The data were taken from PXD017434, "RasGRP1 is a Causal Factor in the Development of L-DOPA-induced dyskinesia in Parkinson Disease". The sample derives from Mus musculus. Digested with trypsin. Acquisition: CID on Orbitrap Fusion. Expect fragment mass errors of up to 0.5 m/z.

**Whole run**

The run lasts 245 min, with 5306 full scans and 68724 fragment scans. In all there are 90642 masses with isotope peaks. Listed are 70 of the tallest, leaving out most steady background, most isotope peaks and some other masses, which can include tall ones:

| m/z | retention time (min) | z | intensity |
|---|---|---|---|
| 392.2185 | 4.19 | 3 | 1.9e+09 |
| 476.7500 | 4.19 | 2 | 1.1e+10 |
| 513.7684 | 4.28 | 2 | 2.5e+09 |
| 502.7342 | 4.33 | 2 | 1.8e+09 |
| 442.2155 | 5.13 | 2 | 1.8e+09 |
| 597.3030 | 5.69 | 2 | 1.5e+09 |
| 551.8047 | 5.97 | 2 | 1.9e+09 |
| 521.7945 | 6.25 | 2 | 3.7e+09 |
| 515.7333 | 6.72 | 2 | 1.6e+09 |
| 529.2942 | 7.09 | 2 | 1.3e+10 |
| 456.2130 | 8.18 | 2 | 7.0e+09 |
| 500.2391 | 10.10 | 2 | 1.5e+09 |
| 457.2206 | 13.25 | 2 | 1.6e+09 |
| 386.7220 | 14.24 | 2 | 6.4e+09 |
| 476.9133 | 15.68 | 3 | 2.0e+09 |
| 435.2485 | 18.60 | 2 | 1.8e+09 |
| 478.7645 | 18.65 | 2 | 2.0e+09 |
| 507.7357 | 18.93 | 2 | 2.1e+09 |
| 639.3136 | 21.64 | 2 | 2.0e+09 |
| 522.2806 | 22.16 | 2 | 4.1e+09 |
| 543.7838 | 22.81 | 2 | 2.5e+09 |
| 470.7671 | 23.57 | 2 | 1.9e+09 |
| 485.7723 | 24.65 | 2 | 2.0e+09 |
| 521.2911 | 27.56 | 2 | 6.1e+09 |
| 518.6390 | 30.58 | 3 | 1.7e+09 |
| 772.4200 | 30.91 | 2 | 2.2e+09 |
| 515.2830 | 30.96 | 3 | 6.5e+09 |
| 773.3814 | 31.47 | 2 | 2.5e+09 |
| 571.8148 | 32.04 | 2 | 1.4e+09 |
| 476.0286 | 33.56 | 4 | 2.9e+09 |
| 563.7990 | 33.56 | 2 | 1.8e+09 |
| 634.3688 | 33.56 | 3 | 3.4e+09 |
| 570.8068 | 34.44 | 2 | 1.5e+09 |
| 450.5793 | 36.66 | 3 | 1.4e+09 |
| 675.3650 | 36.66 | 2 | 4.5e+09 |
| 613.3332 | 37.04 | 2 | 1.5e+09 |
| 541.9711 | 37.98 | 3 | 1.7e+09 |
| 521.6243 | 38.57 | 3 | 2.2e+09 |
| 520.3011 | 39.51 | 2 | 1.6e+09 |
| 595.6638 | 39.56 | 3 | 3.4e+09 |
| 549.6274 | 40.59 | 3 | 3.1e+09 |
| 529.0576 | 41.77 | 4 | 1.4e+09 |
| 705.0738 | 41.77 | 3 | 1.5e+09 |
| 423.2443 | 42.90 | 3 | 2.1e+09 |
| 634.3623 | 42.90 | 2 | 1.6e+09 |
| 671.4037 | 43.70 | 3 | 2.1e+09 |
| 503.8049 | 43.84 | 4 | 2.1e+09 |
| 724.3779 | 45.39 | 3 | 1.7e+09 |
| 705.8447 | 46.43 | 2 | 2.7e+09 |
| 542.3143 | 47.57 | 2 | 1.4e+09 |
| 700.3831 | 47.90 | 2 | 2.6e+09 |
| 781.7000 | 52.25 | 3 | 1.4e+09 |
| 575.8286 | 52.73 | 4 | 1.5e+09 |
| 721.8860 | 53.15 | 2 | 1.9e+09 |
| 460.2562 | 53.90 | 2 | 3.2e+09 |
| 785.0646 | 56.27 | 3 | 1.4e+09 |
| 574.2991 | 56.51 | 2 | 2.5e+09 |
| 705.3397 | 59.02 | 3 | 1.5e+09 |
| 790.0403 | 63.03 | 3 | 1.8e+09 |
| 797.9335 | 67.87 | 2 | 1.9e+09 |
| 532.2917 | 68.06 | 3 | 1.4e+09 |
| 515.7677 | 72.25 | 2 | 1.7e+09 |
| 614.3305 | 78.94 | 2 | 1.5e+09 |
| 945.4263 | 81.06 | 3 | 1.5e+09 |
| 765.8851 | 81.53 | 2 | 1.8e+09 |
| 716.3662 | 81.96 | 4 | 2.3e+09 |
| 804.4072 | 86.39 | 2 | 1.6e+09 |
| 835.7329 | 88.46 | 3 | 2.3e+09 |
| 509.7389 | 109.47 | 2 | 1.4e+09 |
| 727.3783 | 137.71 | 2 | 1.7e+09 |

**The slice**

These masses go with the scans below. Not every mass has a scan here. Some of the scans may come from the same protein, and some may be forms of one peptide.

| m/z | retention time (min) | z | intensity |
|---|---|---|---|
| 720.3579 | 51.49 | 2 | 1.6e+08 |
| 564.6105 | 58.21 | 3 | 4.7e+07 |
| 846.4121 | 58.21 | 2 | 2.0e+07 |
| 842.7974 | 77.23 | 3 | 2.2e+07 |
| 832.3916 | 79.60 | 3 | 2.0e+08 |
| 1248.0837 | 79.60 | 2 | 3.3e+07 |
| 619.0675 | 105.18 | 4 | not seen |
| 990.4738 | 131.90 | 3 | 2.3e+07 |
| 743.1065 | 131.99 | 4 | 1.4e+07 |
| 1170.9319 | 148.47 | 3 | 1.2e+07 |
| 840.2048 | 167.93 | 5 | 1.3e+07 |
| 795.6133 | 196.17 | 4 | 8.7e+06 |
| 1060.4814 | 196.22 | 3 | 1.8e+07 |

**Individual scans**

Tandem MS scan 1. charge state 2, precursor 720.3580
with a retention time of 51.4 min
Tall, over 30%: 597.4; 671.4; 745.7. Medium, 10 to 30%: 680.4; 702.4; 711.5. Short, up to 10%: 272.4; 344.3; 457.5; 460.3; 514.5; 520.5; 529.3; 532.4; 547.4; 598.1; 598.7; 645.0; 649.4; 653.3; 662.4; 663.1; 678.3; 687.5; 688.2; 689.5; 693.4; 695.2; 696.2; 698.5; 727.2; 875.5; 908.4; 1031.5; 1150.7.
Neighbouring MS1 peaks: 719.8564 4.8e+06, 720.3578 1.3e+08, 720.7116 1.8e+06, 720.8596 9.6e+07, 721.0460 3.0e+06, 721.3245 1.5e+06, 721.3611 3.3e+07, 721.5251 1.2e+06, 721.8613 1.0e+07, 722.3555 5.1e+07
Fragment ions: y(2) 272.4, y(7) 745.7, b(2) 457.5, b(4)-H3PO4 597.4, parent-H3PO4^2 671.4, parent-H2O^2 711.5
First choice: (tmt)-NLGT(ph)PTSSTPR
Confidence in the match: 0.99
Source protein: Phospholipid transfer protein C2CD2L (C2cd2l, Q80X80)

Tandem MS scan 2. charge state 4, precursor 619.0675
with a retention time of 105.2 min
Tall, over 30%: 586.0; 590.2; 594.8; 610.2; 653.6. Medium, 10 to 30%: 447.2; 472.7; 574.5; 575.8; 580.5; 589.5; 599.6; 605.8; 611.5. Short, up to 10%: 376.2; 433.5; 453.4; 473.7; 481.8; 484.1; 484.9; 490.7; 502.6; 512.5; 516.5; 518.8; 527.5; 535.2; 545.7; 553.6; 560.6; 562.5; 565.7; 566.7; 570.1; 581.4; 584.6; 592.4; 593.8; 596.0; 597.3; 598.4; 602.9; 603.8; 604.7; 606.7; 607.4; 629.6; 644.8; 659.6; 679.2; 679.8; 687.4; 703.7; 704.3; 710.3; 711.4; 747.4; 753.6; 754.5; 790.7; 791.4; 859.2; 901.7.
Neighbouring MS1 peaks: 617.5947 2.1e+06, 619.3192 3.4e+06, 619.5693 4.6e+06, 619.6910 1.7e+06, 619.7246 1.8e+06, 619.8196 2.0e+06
Fragment ions: y(1) 376.2, y(3) 574.5, y(9)^2 653.6, b(4)-H3PO4 597.3, b(9)-H2O^2 575.8, b(13)-H3PO4^2 754.5, parent-H3PO4^4 594.8
First choice: (tmt)-NLGT(ph)PTSSTPRPSIT(ph)PTK(tmt)
Confidence in the match: 0.55
Other possibilities: (tmt)-NLGTPT(ph)SSTPRPSIT(ph)PTK(tmt) (0.15); (tmt)-NLGTPTS(ph)STPRPSIT(ph)PTK(tmt) (0.05); (tmt)-NLGT(ph)PTSSTPRPS(ph)ITPTK(tmt) (0.05); none of these (0.20)
The fragments leave the site open.
Source protein: Phospholipid transfer protein C2CD2L (C2cd2l, Q80X80)

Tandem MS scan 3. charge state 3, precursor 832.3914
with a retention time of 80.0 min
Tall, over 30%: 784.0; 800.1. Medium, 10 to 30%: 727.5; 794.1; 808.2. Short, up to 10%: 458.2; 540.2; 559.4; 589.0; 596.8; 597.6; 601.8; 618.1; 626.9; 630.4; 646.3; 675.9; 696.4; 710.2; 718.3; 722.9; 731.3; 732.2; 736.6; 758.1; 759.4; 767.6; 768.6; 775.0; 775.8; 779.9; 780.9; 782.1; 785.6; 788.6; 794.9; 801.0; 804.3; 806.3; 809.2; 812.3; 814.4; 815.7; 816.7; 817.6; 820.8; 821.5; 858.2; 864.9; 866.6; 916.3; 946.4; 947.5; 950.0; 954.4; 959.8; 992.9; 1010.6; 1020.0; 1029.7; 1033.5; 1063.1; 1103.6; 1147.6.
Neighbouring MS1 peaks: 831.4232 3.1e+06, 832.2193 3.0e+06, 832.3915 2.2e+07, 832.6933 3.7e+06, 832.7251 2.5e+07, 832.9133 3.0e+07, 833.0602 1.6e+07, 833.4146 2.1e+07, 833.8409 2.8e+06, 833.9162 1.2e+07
Fragment ions: y(4) 458.2, y(5) 559.4, y(6) 630.4, y(9) 946.4, parent-H3PO4^3 800.1, y(9) 13C 947.5
First choice: (tmt)-EAGLS(ph)QSHDDLSNTTATPSVR
Confidence in the match: 0.75
Other possibilities: (tmt)-EAGLSQS(ph)HDDLSNTTATPSVR (0.15)
The fragments leave the site open.
Source protein: Phospholipid transfer protein C2CD2L (C2cd2l, Q80X80)

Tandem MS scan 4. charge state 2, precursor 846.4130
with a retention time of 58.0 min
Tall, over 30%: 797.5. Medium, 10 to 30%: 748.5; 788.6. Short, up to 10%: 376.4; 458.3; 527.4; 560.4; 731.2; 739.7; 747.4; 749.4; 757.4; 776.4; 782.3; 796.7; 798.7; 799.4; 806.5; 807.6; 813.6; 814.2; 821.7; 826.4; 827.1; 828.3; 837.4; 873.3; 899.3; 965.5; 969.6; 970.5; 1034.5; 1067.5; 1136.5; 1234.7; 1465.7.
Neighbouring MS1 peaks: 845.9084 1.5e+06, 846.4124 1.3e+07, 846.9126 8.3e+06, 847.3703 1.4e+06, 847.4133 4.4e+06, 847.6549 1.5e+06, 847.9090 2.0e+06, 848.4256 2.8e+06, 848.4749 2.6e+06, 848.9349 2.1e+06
Fragment ions: y(3) 560.4, y(7) 1067.5, y(8) 1234.7, b(2) 458.3, b(6) 965.5, y(7)-H3PO4 969.6, y(8)-H3PO4 1136.5, b(3)-H3PO4 527.4, b(7)-H3PO4 1034.5, parent-H3PO4^2 797.5, parent-H2O^2 837.4
First choice: (tmt)-LDS(ph)PSRS(ph)PSK(tmt)
Confidence in the match: 0.95
Source protein: Phospholipid transfer protein C2CD2L (C2cd2l, Q80X80)

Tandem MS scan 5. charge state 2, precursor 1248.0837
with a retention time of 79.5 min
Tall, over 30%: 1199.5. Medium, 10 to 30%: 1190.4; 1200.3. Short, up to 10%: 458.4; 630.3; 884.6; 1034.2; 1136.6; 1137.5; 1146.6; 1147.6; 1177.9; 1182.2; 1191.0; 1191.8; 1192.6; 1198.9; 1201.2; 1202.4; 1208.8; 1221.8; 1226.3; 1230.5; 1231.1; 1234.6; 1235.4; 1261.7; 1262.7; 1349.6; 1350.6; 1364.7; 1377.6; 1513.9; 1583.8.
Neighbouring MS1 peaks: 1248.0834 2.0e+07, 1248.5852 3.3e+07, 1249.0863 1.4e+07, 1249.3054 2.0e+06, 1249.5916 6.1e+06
Fragment ions: y(6) 630.3, y(11) 1146.6, b(10) 1349.6, b(9)-H3PO4 1136.6, b(11)-H3PO4 1364.7, parent-H3PO4^2 1199.5, b(9)-H3PO4 13C 1137.5, y(11) 13C 1147.6, b(10) 13C 1350.6
First choice: (tmt)-EAGLS(ph)QSHDDLSNTTATPSVR
Confidence in the match: 0.60
Other possibilities: (tmt)-EAGLSQS(ph)HDDLSNTTATPSVR (0.30)
The fragments leave the site open.
Source protein: Phospholipid transfer protein C2CD2L (C2cd2l, Q80X80)

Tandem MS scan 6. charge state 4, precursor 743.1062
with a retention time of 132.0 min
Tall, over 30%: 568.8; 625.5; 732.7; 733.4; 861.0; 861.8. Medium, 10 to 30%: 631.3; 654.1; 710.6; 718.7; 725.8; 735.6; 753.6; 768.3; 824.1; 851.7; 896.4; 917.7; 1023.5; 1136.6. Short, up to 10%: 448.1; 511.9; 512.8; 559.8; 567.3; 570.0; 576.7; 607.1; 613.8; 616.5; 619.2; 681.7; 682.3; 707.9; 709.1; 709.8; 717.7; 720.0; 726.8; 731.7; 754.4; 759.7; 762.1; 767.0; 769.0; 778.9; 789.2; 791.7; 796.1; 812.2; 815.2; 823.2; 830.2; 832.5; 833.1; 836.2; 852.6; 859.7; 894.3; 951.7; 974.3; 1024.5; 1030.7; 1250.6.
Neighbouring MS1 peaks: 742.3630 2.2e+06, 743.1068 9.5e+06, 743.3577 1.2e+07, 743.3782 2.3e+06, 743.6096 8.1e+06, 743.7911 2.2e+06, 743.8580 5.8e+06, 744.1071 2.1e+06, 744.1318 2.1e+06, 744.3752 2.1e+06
Fragment ions: y(11) 1250.6, y(13)^2 732.7, y(15)^2 832.5, y(17)^2 917.7, y(18)^2 974.3, b(8) 1023.5, b(9) 1136.6, b(10)^2 625.5, b(11)^2 654.1, b(13)^2 753.6, y(16)-H3PO4^2 812.2, b(15)-H2O^2 851.7, parent-H3PO4^4 718.7, b(8) 13C 1024.5
First choice: (tmt)-SSSC(cam)GDAELLGQATLPVGSPSRPMS(ph)R
Confidence in the match: 0.45
Other possibilities: (tmt)-SSSC(cam)GDAELLGQATLPVGS(ph)PSRPMSR (0.40); (tmt)-SSSC(cam)GDAELLGQATLPVGSPS(ph)RPMSR (0.10)
The fragments leave the site open.
Source protein: Phospholipid transfer protein C2CD2L (C2cd2l, Q80X80)

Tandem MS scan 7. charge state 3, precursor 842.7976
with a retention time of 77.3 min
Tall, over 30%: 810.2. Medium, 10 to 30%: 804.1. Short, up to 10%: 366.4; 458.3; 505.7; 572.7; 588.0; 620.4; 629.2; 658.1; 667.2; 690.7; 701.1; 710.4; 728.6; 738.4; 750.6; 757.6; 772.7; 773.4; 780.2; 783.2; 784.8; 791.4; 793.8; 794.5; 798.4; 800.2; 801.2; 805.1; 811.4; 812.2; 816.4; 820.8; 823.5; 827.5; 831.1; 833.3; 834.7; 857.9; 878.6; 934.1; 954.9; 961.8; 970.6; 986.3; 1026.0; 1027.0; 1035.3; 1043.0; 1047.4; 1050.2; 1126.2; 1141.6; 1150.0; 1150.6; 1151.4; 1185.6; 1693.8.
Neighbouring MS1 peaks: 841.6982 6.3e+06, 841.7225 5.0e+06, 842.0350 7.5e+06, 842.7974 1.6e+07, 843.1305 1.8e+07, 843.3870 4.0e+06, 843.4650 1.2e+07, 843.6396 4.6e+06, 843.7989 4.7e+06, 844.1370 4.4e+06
Fragment ions: y(9)^2 738.4, y(14)^2 1035.3, b(2) 458.3, y(5)-H2O 816.4, y(14)-H3PO4^2 986.3, y(14)-H2O^2 1026.0, b(15)-H3PO4^2 1027.0, parent-H3PO4^3 810.2
First choice: (tmt)-LDSPSRS(ph)PSK(tmt)VEVTEK(tmt)
Confidence in the match: 0.45
Other possibilities: (tmt)-LDS(ph)PSRSPSK(tmt)VEVTEK(tmt) (0.20); (tmt)-LDSPSRSPSK(tmt)VEVT(ph)EK(tmt) (0.10); (tmt)-LDSPSRSPS(ph)K(tmt)VEVTEK(tmt) (0.05); none of these (0.20)
The fragments leave the site open.
Source protein: Phospholipid transfer protein C2CD2L (C2cd2l, Q80X80)

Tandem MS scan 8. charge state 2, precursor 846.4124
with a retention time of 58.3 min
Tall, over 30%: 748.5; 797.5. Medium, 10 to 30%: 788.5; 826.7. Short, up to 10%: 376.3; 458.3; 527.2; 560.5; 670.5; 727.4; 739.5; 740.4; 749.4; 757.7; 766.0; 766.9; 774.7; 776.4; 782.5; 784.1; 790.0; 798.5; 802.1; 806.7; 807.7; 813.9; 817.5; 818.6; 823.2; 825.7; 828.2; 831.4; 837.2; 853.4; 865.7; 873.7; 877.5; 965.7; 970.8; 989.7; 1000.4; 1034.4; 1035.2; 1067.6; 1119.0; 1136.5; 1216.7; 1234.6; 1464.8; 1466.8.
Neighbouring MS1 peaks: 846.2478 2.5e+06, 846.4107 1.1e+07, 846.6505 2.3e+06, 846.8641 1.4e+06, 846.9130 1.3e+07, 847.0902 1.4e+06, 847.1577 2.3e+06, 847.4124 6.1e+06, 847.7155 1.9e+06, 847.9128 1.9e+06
The same precursor as scan 4 and at about the same time. The peaks in common include that scan's b(2), y(3), y(7) and y(8).
Fragment ions: y(3) 560.5, y(7) 1067.6, y(8) 1234.6, b(2) 458.3, y(8)-H3PO4 1136.5, b(3)-H3PO4 527.2, b(7)-H3PO4 1034.4, parent-H3PO4^2 797.5, b(7)-H3PO4 13C 1035.2
First choice: (tmt)-LDS(ph)PSRS(ph)PSK(tmt)
Confidence in the match: 0.95
Source protein: Phospholipid transfer protein C2CD2L (C2cd2l, Q80X80)

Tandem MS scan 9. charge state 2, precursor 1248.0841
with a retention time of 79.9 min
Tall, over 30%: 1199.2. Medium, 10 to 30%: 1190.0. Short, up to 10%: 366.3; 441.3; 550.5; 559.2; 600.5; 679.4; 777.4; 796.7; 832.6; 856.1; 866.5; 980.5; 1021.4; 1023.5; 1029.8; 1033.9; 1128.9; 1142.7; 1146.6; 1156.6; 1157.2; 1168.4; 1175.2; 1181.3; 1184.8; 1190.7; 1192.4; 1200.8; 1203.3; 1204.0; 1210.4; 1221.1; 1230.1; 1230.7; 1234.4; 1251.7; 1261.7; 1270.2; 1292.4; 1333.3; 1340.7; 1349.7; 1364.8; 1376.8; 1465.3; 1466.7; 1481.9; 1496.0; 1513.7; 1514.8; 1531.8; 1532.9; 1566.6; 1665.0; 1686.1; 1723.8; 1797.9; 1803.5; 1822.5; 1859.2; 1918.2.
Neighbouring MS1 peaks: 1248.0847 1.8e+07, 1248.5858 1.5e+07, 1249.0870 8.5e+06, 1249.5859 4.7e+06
Fragment ions: y(11) 1146.6, y(13) 1376.8, b(4) 600.5, b(9) 1234.4, b(10) 1349.7, y(4)-NH3 441.3, y(16)-H3PO4^2 856.1, y(17)-H3PO4 1797.9, b(8)-H3PO4 1021.4, b(10)-H3PO4 1251.7, b(11)-H3PO4 1364.8, parent-H3PO4^2 1199.2
First choice: (tmt)-EAGLSQS(ph)HDDLSNTTATPSVR
Confidence in the match: 0.50
Other possibilities: (tmt)-EAGLS(ph)QSHDDLSNTTATPSVR (0.40)
The fragments leave the site open.
Source protein: Phospholipid transfer protein C2CD2L (C2cd2l, Q80X80)

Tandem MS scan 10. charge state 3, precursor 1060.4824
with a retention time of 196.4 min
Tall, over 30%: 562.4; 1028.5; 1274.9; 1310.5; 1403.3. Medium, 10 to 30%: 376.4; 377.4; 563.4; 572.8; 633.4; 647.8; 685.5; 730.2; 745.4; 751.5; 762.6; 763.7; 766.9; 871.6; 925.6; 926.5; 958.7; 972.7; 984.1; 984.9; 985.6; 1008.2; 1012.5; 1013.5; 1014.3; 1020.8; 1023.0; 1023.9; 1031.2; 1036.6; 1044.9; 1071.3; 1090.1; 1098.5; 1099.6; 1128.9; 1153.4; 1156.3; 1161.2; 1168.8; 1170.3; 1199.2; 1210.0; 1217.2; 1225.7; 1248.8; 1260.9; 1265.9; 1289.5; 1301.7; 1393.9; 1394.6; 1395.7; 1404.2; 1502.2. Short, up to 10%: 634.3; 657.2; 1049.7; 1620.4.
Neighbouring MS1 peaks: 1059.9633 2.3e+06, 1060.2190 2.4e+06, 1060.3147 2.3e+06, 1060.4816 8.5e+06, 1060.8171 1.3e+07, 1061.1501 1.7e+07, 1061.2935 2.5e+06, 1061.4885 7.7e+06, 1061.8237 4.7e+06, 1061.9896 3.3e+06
Fragment ions: y(1) 376.4, y(2) 562.4, y(3) 633.4, y(4) 762.6, y(5) 925.6, b(5) 685.5, b(7) 871.6, b(11) 1394.6, y(4)-NH3 745.4, y(6)-H2O 1036.6, y(15)-H3PO4^2 1049.7, y(18)-H3PO4^2 1199.2, b(21)-H3PO4^2 1260.9, b(22)-H2O^2 1393.9, y(15)^2 or b(9) 1098.5, y(2) 13C 563.4, y(3) 13C 634.3, y(4) 13C 763.7, b(11) 13C 1395.7
First choice: (tmt)-SLAALDALNT(ph)DDENDEEEYEAWK(tmt)
Confidence in the match: 0.95
Source protein: Microfibrillar-associated protein 1A (Mfap1a, C0HKD8)

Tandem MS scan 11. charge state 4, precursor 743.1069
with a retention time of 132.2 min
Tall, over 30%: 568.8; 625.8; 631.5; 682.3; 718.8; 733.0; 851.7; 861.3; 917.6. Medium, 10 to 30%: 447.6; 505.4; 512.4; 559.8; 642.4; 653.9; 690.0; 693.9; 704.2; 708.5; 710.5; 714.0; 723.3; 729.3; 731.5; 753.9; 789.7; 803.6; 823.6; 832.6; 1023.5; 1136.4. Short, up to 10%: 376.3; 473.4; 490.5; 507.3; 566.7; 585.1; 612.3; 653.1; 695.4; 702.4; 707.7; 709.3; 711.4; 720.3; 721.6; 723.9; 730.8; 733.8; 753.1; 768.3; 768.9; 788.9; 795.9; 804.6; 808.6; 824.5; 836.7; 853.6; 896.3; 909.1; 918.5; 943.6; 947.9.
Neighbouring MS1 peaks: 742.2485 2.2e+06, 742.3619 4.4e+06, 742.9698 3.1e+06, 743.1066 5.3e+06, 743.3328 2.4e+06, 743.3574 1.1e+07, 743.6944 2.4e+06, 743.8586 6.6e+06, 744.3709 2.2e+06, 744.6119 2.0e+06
Fragment ions: y(4) 490.5, y(12)^2 682.3, y(13)^2 733.0, y(15)^2 832.6, y(16)^2 861.3, y(17)^2 917.6, y(17)^3 612.3, b(5) 708.5, b(8) 1023.5, y(13)-H2O^2 723.9, b(15)-H2O^2 851.7, a(2) or y(3)-NH3 376.3, parent-H3PO4^4 718.8
First choice: (tmt)-SSSC(cam)GDAELLGQATLPVGS(ph)PSRPMSR
Confidence in the match: 0.65
Other possibilities: (tmt)-SSSC(cam)GDAELLGQATLPVGSPS(ph)RPMSR (0.15); none of these (0.20)
The fragments leave the site open.
Source protein: Phospholipid transfer protein C2CD2L (C2cd2l, Q80X80)

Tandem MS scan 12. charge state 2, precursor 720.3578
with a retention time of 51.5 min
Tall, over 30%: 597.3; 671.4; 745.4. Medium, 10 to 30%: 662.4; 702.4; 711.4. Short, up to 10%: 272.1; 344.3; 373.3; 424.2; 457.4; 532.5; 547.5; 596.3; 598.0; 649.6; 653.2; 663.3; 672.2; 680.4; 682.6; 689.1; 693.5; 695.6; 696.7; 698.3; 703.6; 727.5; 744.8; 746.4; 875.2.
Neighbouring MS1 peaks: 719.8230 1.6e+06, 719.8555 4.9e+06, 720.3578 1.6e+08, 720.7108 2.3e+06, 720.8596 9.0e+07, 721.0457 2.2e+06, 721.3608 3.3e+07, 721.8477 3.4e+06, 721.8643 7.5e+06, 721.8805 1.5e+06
Fragment ions: y(7) 745.4, b(1) 344.3, b(4) 695.6, b(4)-H3PO4 597.3, parent-H3PO4^2 671.4, parent-H2O^2 711.4, b(4) 13C 696.7, y(7) 13C 746.4
First choice: (tmt)-NLGT(ph)PTSSTPR
Confidence in the match: 0.99
Source protein: Phospholipid transfer protein C2CD2L (C2cd2l, Q80X80)

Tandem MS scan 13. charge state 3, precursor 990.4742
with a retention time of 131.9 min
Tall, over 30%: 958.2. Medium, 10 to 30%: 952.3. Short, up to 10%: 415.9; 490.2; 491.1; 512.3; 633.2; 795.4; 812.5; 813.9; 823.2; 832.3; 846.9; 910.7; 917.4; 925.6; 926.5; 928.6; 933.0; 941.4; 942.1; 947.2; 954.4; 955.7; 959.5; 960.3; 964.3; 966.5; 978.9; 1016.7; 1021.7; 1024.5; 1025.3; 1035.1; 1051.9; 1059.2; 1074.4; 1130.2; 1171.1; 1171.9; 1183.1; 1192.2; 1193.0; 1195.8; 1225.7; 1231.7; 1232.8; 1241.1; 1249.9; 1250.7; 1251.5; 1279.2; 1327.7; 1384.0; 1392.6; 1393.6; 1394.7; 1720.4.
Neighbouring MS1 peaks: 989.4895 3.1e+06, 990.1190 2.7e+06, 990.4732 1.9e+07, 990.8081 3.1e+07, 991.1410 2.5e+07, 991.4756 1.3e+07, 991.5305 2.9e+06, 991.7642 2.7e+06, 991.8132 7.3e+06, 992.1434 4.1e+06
Fragment ions: y(4) 490.2, y(20)^2 1074.4, b(6) 823.2, parent-H3PO4^3 958.2
First choice: (tmt)-SSSC(cam)GDAELLGQATLPVGS(ph)PSRPMSR
Confidence in the match: 0.65
Other possibilities: (tmt)-SSSC(cam)GDAELLGQATLPVGSPS(ph)RPMSR (0.15); (tmt)-SSSC(cam)GDAELLGQAT(ph)LPVGSPSRPMSR (0.05)
The fragments leave the site open.
Source protein: Phospholipid transfer protein C2CD2L (C2cd2l, Q80X80)

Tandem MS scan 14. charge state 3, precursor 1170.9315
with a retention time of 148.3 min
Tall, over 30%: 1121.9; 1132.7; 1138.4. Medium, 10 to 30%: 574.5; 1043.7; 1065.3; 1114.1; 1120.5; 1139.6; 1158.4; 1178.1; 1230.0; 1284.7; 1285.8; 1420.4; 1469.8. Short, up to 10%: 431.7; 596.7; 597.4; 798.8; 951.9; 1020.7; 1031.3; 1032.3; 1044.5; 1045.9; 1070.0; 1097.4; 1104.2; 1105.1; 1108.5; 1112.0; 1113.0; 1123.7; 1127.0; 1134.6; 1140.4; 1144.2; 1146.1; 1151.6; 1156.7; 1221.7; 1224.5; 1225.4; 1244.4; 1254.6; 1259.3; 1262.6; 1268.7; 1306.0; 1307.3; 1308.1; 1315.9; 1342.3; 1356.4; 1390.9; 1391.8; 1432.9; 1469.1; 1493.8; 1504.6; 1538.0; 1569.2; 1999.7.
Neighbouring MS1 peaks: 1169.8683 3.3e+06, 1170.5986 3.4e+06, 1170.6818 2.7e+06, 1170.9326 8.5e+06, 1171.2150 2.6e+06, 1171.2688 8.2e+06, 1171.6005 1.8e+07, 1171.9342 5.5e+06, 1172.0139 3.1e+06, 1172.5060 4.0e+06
Fragment ions: y(6)^2 597.4, y(15)^2 1114.1, y(16)^2 1178.1, b(3) 574.5, b(8) 1043.7, b(9) 1156.7, b(10) 1284.7, y(15)-H3PO4^2 1065.3, y(15)-H2O^2 1105.1, y(20)-H3PO4^2 1342.3, y(22)-H3PO4^2 1420.4, parent-H3PO4^3 1138.4, b(8) 13C 1044.5, b(10) 13C 1285.8
First choice: (tmt)-TQDGVALEIQPLNS(ph)QEGLDSEDK(tmt)EK(tmt)
Confidence in the match: 0.75
Other possibilities: (tmt)-TQDGVALEIQPLNSQEGLDS(ph)EDK(tmt)EK(tmt) (0.15)
The fragments leave the site open.
Source protein: Plasma membrane calcium-transporting ATPase 4 (Atp2b4, Q6Q477)

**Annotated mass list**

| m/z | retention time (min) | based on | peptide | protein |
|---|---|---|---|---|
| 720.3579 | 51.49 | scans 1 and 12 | (tmt)-NLGT(ph)PTSSTPR | C2cd2l |
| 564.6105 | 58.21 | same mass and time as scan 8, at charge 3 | (tmt)-LDS(ph)PSRS(ph)PSK(tmt) | C2cd2l |
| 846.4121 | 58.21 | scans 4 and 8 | (tmt)-LDS(ph)PSRS(ph)PSK(tmt) | C2cd2l |
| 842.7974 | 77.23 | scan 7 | (tmt)-LDSPSRS(ph)PSK(tmt)VEVTEK(tmt) (site uncertain) | C2cd2l |
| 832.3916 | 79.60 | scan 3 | (tmt)-EAGLS(ph)QSHDDLSNTTATPSVR (site uncertain) | C2cd2l |
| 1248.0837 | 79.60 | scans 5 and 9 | (tmt)-EAGLS(ph)QSHDDLSNTTATPSVR (site uncertain) | C2cd2l |
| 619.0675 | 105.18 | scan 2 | (tmt)-NLGT(ph)PTSSTPRPSIT(ph)PTK(tmt) (site uncertain) | C2cd2l |
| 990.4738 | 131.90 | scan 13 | (tmt)-SSSC(cam)GDAELLGQATLPVGS(ph)PSRPMSR (site uncertain) | C2cd2l |
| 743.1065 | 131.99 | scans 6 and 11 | (tmt)-SSSC(cam)GDAELLGQATLPVGS(ph)PSRPMSR (site uncertain) | C2cd2l |
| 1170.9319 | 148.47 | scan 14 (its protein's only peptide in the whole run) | (tmt)-TQDGVALEIQPLNS(ph)QEGLDSEDK(tmt)EK(tmt) (site uncertain) | Atp2b4 (rests on one peptide) |
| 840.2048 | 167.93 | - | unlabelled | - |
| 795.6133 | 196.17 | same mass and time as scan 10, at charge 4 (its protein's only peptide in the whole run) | (tmt)-SLAALDALNT(ph)DDENDEEEYEAWK(tmt) | Mfap1a (rests on one peptide) |
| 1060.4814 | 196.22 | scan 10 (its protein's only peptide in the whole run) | (tmt)-SLAALDALNT(ph)DDENDEEEYEAWK(tmt) | Mfap1a (rests on one peptide) |

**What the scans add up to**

- Scans 1, 2, 3, 4, 5, 6, 7, 8, 9, 11, 12 and 13: 6 peptides of Phospholipid transfer protein C2CD2L (C2cd2l, Q80X80). These scans cover residues 356-381, 414-431, 462-477 and 656-676 of its 706 residues.